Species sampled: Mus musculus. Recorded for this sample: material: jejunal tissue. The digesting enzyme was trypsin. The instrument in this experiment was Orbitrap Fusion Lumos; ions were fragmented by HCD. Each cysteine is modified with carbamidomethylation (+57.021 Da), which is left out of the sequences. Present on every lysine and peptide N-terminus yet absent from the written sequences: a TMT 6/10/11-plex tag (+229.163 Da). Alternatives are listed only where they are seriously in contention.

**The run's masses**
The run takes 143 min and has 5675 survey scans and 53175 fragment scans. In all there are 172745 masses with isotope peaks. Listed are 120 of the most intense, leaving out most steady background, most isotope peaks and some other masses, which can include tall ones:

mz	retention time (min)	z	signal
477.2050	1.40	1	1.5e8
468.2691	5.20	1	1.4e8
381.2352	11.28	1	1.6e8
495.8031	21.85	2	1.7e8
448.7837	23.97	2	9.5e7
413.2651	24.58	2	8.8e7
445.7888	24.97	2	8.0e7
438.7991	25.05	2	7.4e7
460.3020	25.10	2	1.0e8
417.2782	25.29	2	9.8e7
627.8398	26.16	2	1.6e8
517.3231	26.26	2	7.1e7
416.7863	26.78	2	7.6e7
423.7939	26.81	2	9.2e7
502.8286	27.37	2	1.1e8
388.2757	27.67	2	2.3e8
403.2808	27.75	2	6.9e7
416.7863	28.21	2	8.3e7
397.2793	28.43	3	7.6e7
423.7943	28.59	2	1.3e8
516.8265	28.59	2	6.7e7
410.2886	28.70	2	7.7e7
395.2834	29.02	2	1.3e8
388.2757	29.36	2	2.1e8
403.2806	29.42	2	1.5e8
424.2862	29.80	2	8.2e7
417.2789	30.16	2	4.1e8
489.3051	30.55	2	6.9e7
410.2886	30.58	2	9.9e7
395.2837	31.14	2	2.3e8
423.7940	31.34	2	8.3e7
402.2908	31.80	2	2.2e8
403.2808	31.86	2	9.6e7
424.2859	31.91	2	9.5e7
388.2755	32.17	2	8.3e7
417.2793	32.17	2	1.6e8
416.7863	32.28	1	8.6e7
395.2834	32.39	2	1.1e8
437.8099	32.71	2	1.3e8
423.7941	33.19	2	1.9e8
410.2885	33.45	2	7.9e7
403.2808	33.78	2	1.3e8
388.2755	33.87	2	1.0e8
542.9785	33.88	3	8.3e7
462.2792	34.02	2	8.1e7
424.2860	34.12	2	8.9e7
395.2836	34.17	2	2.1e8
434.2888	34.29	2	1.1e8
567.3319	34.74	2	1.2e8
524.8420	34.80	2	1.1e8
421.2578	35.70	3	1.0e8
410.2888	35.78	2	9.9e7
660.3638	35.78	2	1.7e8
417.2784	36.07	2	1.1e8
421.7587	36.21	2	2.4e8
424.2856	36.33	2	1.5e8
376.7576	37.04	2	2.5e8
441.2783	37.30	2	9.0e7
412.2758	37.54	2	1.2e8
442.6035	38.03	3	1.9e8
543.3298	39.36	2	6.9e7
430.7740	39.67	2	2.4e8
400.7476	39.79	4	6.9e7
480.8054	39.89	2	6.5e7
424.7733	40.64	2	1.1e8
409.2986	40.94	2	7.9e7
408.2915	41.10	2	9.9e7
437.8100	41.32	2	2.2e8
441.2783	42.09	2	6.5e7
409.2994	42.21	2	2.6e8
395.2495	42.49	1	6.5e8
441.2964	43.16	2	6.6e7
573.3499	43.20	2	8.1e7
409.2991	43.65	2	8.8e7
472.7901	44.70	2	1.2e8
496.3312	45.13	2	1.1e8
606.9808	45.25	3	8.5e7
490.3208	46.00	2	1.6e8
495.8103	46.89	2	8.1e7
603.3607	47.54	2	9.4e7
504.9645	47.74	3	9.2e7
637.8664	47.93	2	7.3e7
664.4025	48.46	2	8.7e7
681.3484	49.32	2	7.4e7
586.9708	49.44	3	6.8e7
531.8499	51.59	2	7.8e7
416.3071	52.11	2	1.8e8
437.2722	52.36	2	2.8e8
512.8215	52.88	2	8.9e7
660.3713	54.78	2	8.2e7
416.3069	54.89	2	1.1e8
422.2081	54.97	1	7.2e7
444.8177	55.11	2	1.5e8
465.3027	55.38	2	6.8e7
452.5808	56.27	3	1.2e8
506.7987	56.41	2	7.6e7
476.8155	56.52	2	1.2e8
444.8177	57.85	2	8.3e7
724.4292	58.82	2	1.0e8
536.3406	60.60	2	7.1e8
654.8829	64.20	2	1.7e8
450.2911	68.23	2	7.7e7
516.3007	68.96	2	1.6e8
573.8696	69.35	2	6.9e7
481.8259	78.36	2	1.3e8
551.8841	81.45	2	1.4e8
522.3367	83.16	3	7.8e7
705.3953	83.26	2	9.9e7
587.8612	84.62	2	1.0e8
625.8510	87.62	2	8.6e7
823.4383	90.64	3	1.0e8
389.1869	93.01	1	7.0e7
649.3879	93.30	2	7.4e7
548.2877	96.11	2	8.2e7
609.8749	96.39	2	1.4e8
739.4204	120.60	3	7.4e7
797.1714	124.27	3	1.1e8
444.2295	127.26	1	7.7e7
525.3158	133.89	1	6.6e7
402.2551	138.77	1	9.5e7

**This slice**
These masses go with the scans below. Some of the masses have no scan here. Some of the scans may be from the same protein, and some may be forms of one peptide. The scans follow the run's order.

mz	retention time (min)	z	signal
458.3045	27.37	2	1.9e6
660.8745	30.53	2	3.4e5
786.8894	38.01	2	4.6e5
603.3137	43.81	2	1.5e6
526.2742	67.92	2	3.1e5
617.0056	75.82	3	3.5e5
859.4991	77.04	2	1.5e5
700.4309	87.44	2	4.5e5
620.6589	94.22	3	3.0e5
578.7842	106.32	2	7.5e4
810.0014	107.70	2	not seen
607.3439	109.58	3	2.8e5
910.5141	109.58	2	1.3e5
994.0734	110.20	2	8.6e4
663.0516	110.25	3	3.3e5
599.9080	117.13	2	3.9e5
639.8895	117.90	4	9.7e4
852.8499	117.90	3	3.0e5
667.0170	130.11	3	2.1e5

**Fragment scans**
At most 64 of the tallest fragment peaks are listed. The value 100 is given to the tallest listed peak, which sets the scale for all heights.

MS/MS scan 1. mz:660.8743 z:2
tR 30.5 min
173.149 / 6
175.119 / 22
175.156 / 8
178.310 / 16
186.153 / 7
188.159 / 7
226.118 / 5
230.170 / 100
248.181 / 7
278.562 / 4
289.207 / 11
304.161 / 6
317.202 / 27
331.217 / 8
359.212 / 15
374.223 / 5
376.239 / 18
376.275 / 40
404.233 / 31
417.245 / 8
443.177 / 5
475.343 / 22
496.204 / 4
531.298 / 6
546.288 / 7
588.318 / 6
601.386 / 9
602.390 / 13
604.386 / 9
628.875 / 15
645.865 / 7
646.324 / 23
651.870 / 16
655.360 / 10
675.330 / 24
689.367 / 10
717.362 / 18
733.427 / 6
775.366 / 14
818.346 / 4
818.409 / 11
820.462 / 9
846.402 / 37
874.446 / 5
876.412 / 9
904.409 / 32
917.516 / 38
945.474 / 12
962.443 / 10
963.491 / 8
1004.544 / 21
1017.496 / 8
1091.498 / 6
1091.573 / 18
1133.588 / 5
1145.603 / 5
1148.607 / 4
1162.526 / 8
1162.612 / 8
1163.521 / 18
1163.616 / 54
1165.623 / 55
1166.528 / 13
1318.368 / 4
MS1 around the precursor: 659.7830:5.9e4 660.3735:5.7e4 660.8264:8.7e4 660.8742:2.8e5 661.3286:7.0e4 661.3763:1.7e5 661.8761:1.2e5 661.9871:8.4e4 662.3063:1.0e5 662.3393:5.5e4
Peak assignments: 376.275 is y1 +K, 475.343 is y2 +V, 604.386 is y3 +E, 733.427 is y4 +E, 820.462 is y5 +S, 917.516 is y6 +P, 1004.544 is y7 +S, 317.202 is b1 +S, 404.233 is b2 +S, 588.318 is b4 +PS, 717.362 is b5 +E, 846.402 is b6 +E, 945.474 is b7 +V, 289.207 is a1, 376.239 is a2, 689.367 is a5, 818.409 is a6, 651.870 is precursor-18^2, 443.177 is int PSEE, 230.170 is cleaved tag
Proposed sequence: SSPSEEVK - confident

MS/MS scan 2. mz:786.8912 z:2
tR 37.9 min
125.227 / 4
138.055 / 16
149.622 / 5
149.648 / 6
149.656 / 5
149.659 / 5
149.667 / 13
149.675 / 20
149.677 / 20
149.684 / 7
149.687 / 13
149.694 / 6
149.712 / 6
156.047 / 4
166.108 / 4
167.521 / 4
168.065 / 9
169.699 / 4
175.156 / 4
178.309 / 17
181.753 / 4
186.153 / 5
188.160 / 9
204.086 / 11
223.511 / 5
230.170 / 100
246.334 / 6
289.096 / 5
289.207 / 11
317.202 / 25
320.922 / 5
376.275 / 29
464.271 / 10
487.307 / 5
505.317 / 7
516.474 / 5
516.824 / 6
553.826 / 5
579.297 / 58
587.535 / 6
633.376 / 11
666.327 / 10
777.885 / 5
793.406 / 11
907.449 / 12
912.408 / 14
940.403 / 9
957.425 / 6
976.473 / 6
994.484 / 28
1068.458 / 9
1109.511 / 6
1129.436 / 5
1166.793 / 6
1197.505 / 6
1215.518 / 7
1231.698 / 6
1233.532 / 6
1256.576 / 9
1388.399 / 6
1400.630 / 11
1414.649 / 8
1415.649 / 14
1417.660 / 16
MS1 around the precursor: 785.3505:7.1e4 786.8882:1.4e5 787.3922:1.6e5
Peak assignments: 376.275 is y1 +K, 505.317 is y2 +E, 633.376 is y3 +Q, 793.406 is y4 +C, 907.449 is y5 +N, 994.484 is y6 +S, 1109.511 is y7 +D, 1256.576 is y8 +F, 317.202 is b1 +S, 464.271 is b2 +F, 579.297 is b3 +D, 666.327 is b4 +S, 940.403 is b6 +NC, 1068.458 is b7 +Q, 1197.505 is b8 +E, 487.307 is y2-18, 976.473 is y6-18, 289.207 is a1, 912.408 is a6, 777.885 is precursor-18^2, 230.170 is cleaved tag
Proposed sequence: SFDSNCQEK - confident

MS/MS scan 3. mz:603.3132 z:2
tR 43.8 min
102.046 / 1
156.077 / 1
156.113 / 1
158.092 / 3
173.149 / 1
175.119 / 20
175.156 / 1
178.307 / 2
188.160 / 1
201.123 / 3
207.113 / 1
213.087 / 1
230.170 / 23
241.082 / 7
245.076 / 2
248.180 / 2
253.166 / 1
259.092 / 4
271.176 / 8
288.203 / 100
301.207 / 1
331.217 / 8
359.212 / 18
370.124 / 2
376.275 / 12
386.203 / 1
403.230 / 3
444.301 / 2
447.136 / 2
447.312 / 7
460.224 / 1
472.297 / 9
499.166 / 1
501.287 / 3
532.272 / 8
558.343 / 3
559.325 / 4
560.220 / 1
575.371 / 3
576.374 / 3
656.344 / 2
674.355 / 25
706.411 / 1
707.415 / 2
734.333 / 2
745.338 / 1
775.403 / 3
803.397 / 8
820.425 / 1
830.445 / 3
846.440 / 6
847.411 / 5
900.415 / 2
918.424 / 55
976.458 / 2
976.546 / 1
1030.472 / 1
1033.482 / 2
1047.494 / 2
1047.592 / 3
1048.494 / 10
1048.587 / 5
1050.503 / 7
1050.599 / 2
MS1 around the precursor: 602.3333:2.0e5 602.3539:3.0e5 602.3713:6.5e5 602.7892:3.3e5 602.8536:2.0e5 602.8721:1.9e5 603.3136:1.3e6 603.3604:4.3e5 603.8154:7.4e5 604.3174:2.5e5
Peak assignments: 175.119 is y1 +R, 288.203 is y2 +I, 403.230 is y3 +D, 532.272 is y4 +E, 734.333 is y6 +SD, 847.411 is y7 +L, 359.212 is b1 +E, 472.297 is b2 +L, 559.325 is b3 +S, 674.355 is b4 +D, 803.397 is b5 +E, 918.424 is b6 +D, 158.092 is y1-17, 271.176 is y2-17, 386.203 is y3-17, 656.344 is b4-18, 900.415 is b6-18, 331.217 is a1, 444.301 is a2, 775.403 is a5, 201.123 is int LS, 245.076 is int DE, 447.136 is int SDED, 230.170 is cleaved tag
Proposed sequence: ELSDEDIR - confident

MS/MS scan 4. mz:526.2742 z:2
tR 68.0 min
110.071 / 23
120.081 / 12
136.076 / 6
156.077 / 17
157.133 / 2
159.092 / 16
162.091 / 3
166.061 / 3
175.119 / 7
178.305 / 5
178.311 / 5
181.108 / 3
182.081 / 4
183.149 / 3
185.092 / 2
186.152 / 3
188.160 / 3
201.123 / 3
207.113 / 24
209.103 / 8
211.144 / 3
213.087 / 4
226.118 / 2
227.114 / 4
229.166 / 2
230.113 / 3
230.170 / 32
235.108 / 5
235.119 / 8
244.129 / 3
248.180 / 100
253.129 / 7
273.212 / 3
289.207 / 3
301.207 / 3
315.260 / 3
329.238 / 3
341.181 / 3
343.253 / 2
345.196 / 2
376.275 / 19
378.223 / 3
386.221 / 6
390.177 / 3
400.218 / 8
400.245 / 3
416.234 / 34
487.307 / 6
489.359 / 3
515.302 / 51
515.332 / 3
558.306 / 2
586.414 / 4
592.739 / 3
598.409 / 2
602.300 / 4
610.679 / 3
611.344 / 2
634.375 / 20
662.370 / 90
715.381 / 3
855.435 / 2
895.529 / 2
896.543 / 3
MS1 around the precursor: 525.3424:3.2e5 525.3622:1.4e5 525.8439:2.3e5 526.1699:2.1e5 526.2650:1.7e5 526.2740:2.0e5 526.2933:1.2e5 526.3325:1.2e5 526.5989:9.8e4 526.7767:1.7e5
Peak assignments: 182.081 is y1 +Y, 390.177 is y3 +HA, 301.207 is b1 +A, 416.234 is b2 +D, 515.302 is b3 +V, 662.370 is b4 +F, 400.218 is b5^2 +H, 235.108 is y2-18, 273.212 is a1, 487.307 is a3, 634.375 is a4, 110.071 is immonium H, 120.081 is immonium F, 136.076 is immonium Y, 230.170 is cleaved tag
Proposed sequence: ADVFHAY - fairly confident

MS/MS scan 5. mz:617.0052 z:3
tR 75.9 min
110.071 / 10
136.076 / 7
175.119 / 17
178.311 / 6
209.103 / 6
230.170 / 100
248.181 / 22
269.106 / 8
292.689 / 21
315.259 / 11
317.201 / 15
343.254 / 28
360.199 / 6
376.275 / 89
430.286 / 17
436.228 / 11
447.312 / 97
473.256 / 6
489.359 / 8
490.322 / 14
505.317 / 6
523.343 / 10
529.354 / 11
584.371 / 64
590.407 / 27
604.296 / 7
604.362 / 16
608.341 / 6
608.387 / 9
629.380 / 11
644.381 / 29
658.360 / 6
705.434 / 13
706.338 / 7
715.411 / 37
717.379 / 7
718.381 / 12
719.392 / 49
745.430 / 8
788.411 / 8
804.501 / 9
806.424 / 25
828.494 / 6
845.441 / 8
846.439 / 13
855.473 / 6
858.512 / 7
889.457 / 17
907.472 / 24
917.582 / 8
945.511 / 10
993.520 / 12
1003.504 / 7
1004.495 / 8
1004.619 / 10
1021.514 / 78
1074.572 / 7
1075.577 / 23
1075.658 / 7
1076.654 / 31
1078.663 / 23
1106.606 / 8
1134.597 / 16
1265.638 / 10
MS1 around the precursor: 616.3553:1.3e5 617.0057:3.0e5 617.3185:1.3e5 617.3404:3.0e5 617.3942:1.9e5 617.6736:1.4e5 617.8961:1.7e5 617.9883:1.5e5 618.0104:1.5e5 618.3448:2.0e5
Peak assignments: 376.275 is y1 +K, 447.312 is y2 +A, 584.371 is y3 +H, 292.689 is y3^2, 715.411 is y4 +M, 828.494 is y5 +I, 343.254 is b1 +I, 490.322 is b2 +F, 604.362 is b3 +N, 719.392 is b4 +D, 806.424 is b5 +S, 907.472 is b6 +T, 1021.514 is b7 +N, 1134.597 is b8 +I, 1265.638 is b9 +M, 430.286 is y2-17, 788.411 is b5-18, 889.457 is b6-18, 1003.504 is b7-18, 1004.495 is b7-17, 315.259 is a1, 993.520 is a7, 1106.606 is a8, 209.103 is int HA, 269.106 is int MH, 110.071 is immonium H, 230.170 is cleaved tag
Proposed sequence: IFNDSTNIMHAK - confident

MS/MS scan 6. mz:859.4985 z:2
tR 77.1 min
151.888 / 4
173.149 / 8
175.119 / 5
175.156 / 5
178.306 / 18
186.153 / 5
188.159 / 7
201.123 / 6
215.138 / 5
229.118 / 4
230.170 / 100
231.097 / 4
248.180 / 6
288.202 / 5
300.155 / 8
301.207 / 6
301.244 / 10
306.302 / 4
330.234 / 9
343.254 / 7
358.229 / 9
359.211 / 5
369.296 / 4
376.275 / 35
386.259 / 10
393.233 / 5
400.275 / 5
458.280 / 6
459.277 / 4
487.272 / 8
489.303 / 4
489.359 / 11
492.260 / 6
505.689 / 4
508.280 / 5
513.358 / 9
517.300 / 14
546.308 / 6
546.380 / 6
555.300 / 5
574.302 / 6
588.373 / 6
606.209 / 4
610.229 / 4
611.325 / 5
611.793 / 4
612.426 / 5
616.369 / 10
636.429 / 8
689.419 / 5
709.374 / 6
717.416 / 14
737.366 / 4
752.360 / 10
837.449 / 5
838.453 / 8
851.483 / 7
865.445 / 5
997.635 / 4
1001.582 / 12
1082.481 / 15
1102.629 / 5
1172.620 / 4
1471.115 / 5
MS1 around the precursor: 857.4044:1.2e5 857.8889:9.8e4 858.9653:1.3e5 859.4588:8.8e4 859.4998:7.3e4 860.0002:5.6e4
Peak assignments: 376.275 is y1 +K, 489.359 is y2 +L, 546.380 is y3 +G, 1001.582 is y7, 1102.629 is y8 +T, 386.259 is b2 +VG, 517.300 is b3 +M, 616.369 is b4 +V, 717.416 is b5 +T, 1172.620 is b9, 301.244 is a1, 489.303 is a3, 588.373 is a4, 689.419 is a5, 300.155 is int TPT, 230.170 is cleaved tag
Proposed sequence: VGMVTPTEQGLK - confident

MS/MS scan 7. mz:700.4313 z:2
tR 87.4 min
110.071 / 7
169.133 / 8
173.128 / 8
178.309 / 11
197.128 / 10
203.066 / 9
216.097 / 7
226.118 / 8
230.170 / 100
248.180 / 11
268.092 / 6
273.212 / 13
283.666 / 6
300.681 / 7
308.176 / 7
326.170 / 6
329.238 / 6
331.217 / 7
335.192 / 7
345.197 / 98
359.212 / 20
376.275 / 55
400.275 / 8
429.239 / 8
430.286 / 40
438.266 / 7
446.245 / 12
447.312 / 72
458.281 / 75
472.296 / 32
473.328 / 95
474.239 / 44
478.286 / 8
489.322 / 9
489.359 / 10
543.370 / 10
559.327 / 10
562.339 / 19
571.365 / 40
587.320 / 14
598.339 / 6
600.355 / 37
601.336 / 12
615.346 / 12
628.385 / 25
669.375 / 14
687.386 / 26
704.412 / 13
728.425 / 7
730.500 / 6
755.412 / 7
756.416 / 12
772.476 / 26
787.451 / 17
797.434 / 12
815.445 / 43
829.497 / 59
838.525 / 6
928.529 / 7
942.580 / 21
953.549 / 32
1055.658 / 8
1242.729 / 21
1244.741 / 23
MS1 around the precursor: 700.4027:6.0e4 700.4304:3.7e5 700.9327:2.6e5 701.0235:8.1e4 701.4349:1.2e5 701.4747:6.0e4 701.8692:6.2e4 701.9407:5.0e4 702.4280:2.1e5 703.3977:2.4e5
Peak assignments: 376.275 is y1 +K, 447.312 is y2 +A, 562.339 is y3 +D, 772.476 is y5 +PI, 331.217 is b1 +T, 628.385 is b4 +LPS, 838.525 is b6 +PI, 953.549 is b7 +D, 430.286 is y2-17, 326.170 is int PID, 230.170 is cleaved tag
Proposed sequence: TLPSPIDAK - leaning

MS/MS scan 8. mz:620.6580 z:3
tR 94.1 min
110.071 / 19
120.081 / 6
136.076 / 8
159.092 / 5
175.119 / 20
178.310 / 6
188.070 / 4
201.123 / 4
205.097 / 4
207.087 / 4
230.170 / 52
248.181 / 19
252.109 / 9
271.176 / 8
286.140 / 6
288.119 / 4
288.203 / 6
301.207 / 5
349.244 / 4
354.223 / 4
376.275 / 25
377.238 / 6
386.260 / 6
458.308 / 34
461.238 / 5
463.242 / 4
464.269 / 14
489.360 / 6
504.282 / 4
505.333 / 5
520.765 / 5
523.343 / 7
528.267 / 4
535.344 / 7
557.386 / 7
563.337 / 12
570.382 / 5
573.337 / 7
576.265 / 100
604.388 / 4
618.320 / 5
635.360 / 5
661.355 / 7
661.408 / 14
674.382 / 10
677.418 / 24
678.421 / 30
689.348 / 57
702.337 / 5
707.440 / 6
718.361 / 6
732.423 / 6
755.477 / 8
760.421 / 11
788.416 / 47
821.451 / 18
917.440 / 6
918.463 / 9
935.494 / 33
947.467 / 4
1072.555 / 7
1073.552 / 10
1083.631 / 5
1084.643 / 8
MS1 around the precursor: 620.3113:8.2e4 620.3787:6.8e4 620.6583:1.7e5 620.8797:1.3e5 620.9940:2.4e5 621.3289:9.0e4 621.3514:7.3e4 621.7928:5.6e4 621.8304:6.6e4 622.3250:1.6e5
Peak assignments: 175.119 is y1 +R, 288.203 is y2 +I, 458.308 is y4 +AV, 573.337 is y5 +D, 674.382 is y6 +T, 821.451 is y7 +F, 935.494 is y8 +N, 1072.555 is y9 +H, 301.207 is b1 +A, 461.238 is b2 +C, 576.265 is b3 +D, 689.348 is b4 +L, 788.416 is b5 +V, 463.242 is b6^2 +H, 271.176 is y2-17, 918.463 is y8-17, 528.267 is y9-17^2, 661.355 is a4, 760.421 is a5, 252.109 is int HN, 286.140 is int DAV, 288.119 is int TDA, 110.071 is immonium H, 120.081 is immonium F, 230.170 is cleaved tag
Proposed sequence: ACDLVHNFTDAVIR - confident

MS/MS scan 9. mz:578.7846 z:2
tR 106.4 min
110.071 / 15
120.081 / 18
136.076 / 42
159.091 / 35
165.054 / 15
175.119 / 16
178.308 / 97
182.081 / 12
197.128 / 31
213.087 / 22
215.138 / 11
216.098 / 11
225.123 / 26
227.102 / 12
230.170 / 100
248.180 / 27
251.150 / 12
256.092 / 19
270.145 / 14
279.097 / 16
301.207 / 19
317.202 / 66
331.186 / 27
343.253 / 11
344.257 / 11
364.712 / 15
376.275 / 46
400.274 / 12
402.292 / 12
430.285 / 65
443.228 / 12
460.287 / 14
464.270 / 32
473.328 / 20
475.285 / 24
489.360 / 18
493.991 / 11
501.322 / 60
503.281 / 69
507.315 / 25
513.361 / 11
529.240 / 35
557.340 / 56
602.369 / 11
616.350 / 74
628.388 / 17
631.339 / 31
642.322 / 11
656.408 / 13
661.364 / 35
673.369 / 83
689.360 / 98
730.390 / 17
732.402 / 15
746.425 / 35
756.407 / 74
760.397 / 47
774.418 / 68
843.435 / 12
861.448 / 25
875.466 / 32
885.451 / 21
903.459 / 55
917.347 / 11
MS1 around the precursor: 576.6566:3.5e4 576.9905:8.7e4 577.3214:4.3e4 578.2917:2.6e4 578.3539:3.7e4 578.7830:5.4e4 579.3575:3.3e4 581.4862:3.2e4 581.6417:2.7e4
Peak assignments: 182.081 is y1 +Y, 317.202 is b1 +S, 503.281 is b2 +W, 689.360 is b3 +W, 760.397 is b4 +A, 861.448 is b5 +T, 279.097 is y2-17, 843.435 is b5-18, 475.285 is a2, 661.364 is a3, 732.402 is a4, 136.076 is immonium Y, 159.091 is immonium W, 230.170 is cleaved tag
Proposed sequence: SWWATNY - confident

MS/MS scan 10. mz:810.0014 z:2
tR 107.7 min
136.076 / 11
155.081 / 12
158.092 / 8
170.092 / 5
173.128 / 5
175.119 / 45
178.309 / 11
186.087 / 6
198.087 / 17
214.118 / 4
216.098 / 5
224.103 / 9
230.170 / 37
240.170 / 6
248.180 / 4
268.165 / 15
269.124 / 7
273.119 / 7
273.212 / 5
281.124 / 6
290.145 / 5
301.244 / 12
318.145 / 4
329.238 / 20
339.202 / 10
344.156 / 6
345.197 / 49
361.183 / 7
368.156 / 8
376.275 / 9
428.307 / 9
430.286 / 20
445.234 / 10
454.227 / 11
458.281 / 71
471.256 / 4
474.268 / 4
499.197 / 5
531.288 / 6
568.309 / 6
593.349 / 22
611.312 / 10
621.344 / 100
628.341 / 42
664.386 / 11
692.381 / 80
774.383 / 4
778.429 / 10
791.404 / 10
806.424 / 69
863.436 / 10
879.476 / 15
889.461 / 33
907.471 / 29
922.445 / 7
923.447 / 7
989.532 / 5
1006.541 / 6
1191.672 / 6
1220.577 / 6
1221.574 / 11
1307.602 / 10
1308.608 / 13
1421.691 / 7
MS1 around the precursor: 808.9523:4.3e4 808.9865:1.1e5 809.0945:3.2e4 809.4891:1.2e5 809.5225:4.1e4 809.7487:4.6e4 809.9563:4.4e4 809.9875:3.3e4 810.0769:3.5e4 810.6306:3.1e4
Peak assignments: none
Proposed sequence: no confident match

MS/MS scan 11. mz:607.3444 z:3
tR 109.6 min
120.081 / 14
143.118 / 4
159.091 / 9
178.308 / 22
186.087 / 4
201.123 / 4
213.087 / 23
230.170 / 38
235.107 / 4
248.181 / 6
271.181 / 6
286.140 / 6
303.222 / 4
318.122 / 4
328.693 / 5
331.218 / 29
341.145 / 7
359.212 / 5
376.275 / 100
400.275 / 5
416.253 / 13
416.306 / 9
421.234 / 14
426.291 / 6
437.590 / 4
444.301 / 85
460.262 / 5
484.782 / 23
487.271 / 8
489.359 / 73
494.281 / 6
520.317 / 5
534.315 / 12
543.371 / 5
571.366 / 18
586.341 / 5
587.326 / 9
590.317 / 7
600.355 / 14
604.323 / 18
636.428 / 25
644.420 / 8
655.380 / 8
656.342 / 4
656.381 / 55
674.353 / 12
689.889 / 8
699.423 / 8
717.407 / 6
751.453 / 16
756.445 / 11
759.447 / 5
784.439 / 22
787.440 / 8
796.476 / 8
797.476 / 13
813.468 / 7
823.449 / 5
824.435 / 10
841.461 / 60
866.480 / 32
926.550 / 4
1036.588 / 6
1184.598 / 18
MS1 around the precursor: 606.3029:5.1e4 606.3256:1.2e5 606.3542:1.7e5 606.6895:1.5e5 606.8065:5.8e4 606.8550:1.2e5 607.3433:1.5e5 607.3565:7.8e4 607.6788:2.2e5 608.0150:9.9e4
Peak assignments: 376.275 is y1 +K, 489.359 is y2 +L, 636.428 is y3 +F, 751.453 is y4 +D, 866.480 is y5 +D, 1036.588 is y7 +GL, 331.218 is b1 +T, 444.301 is b2 +L, 656.381 is b4 +PD, 784.439 is b5 +Q, 841.461 is b6 +G, 1184.598 is b9 +LDD, 426.291 is b2-18, 823.449 is b6-18, 824.435 is b6-17, 303.222 is a1, 416.306 is a2, 756.445 is a5, 813.468 is a6, 186.087 is int QG, 213.087 is int PD, 286.140 is int GLD, 341.145 is int PDQ, 120.081 is immonium F, 230.170 is cleaved tag
Proposed sequence: TLPDQGLDDFLK - confident

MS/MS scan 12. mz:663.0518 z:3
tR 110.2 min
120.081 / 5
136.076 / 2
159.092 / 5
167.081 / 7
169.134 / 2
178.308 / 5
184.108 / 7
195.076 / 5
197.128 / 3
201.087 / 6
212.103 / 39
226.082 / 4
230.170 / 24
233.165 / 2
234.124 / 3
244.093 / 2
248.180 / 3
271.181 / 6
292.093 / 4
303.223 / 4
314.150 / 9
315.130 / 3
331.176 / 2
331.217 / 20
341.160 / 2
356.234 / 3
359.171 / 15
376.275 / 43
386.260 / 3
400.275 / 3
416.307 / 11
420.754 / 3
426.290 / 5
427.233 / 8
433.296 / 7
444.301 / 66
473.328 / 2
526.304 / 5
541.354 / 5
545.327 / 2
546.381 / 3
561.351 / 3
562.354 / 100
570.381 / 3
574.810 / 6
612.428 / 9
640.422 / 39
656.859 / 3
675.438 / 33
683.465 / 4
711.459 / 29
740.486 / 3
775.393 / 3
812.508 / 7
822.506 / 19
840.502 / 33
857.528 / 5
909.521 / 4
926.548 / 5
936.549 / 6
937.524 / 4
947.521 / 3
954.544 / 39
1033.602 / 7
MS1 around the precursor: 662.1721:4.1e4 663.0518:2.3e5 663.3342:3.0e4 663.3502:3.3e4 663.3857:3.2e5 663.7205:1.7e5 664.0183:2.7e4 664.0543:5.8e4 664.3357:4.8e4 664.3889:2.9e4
Peak assignments: 376.275 is y1 +K, 562.354 is y2 +W, 675.438 is y3 +I, 822.506 is y4 +F, 936.549 is y5 +N, 1033.602 is y6 +P, 331.217 is b1 +T, 444.301 is b2 +I, 541.354 is b3 +P, 640.422 is b4 +V, 711.459 is b5 +A, 840.502 is b6 +E, 954.544 is b7 +N, 545.327 is y2-17, 426.290 is b2-18, 937.524 is b7-17, 303.223 is a1, 416.307 is a2, 612.428 is a4, 683.465 is a5, 812.508 is a6, 926.548 is a7, 169.134 is int PV-28, 184.108 is int NP-28, 197.128 is int PV, 201.087 is int AE, 212.103 is int NP, 226.082 is int EN-18, 244.093 is int EN, 315.130 is int AEN, 359.171 is int PNF, 120.081 is immonium F, 159.092 is immonium W, 230.170 is cleaved tag
Proposed sequence: TIPVAENPNFIWK - confident

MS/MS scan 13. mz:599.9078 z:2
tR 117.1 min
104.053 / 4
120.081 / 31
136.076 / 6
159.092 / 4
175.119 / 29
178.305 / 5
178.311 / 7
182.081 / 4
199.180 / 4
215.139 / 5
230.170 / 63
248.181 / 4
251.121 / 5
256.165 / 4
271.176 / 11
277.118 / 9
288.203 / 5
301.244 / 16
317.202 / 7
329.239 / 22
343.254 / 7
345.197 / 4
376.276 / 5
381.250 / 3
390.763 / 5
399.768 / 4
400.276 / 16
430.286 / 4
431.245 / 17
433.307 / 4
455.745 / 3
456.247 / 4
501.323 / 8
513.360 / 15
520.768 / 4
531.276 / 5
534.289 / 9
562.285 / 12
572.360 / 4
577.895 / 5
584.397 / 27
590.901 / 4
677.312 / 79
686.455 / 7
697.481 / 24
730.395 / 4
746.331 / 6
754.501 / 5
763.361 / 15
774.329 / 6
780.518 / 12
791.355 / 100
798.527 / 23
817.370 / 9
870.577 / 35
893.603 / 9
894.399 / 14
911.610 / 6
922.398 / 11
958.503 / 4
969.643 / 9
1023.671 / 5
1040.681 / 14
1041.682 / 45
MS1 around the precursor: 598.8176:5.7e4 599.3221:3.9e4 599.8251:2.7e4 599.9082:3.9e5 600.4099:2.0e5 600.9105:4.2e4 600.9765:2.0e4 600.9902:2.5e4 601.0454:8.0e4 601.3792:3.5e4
Peak assignments: 175.119 is y1 +R, 288.203 is y2 +L, 686.455 is y6, 870.577 is y8 +AL, 329.239 is b1 +V, 400.276 is b2 +A, 513.360 is b3 +L, 584.397 is b4 +A, 697.481 is b5 +L, 798.527 is b6 +T, 911.610 is b7 +L, 271.176 is y2-17, 780.518 is b6-18, 893.603 is b7-18, 301.244 is a1, 590.901 is precursor-18^2, 256.165 is int ALA, 230.170 is cleaved tag
Proposed sequence: VALALTLLR - confident

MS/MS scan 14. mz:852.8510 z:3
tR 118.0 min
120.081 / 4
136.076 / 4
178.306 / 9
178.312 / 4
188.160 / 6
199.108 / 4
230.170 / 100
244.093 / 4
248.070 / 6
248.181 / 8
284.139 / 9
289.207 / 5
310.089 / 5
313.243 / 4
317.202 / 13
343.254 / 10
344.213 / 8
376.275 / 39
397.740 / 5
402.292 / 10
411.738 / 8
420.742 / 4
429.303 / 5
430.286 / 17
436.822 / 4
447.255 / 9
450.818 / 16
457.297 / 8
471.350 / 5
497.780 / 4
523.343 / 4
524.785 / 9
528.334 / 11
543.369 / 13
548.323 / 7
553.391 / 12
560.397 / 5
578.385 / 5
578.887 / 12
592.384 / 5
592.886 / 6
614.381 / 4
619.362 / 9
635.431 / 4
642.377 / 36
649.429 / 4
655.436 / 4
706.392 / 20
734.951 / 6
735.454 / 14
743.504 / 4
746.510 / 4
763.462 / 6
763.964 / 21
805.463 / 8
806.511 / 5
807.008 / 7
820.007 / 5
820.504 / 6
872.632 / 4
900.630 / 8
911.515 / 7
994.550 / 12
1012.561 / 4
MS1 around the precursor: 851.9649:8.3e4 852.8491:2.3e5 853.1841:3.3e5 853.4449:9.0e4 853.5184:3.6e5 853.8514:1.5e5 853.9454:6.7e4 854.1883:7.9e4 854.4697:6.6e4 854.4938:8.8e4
Peak assignments: 376.275 is y1 +K, 548.323 is y3 +GD, 619.362 is y4 +A, 706.392 is y5 +S, 805.463 is y6 +V, 317.202 is b1 +S, 430.286 is b2 +I, 543.369 is b3 +L, 900.630 is b4 +K, 450.818 is b4^2, 592.384 is b6^2 +PW, 734.951 is b9^2 +LGD, 763.462 is b10^2 +G, 820.007 is b11^2 +L, 289.207 is a1, 402.292 is a2, 872.632 is a4, 244.093 is int AGD, 230.170 is cleaved tag, 592.886 is b6^2 13C, 820.504 is b11^2 13C
Proposed sequence: SILKPWLGDGLLVSAGDK - confident

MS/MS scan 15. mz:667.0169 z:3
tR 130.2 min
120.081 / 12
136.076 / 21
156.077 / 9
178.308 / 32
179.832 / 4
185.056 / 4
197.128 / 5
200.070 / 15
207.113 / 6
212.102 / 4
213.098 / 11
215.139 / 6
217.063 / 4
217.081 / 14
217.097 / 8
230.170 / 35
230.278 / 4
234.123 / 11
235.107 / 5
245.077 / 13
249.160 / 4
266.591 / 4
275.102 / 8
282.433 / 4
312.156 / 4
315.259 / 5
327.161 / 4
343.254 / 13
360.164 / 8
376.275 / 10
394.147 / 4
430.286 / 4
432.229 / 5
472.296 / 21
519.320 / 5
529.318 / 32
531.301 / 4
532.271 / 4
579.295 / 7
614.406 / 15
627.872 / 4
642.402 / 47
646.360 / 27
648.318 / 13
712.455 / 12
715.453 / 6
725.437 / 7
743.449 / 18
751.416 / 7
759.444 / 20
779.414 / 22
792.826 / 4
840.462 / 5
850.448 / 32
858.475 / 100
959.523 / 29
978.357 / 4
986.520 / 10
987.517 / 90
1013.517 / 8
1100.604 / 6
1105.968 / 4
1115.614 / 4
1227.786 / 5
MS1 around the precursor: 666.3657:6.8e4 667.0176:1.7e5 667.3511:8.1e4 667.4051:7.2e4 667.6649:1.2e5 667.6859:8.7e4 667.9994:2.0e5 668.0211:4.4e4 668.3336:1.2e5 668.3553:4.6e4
Peak assignments: 156.077 is y1 +H, 213.098 is y2 +G, 360.164 is y3 +F, 986.520 is y9, 432.229 is b2 +SD, 579.295 is b3 +F, 779.414 is b5 +SL, 850.448 is b6 +A, 1013.517 is b7 +Y, 648.318 is b4-18, 751.416 is a5, 120.081 is immonium F, 136.076 is immonium Y, 230.170 is cleaved tag
Proposed sequence: SDFSLAYLEGTLLFGH - confident

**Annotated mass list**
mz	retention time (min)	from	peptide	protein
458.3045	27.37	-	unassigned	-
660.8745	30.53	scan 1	SSPSEEVK	Cand1
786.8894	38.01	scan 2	SFDSNCQEK	Cyp4f14 (or a close relative)
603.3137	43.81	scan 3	ELSDEDIR	Cyp4f14
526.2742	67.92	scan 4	ADVFHAY	Cand1
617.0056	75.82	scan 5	IFNDSTNIMHAK	Cyp4f14
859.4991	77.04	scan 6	VGMVTPTEQGLK	Cyp4f14
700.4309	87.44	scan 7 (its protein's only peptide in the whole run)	TLPSPIDAK (uncertain)	Rfx7, if the peptide is right (rests on one peptide)
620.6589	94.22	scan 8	ACDLVHNFTDAVIR	a variant or close relative of Cyp4f14
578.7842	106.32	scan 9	SWWATNY	Cpt1a (or a close relative)
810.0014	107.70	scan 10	unassigned	-
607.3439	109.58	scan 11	TLPDQGLDDFLK	Cyp4f14
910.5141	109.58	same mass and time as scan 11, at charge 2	TLPDQGLDDFLK	Cyp4f14
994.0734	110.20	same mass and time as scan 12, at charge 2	TIPVAENPNFIWK	Gucy2c
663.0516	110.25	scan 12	TIPVAENPNFIWK	Gucy2c
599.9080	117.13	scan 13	VALALTLLR	Cyp4f14 (or a close relative)
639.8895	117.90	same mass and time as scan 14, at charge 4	SILKPWLGDGLLVSAGDK	Cyp4f14
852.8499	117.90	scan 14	SILKPWLGDGLLVSAGDK	Cyp4f14
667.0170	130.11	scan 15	SDFSLAYLEGTLLFGH	Gucy2c

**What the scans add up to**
- Scans 1 and 4: 2 peptides of Cullin-associated NEDD8-dissociated protein 1 (Cand1, Q6ZQ38). These scans cover residues 392-398 and 866-873 of its 1230 residues.
- Scans 2, 3, 5, 6, 8, 11, 13 and 14: 8 peptides of Leukotriene-B4 omega-hydroxylase 3 (Cyp4f14, Q9EP75) or of its close relatives.
- Scans 12 and 15: 2 peptides of Guanylyl cyclase C (Gucy2c, Q3UWA6). These scans cover residues 319-334 and 404-416 of its 1072 residues.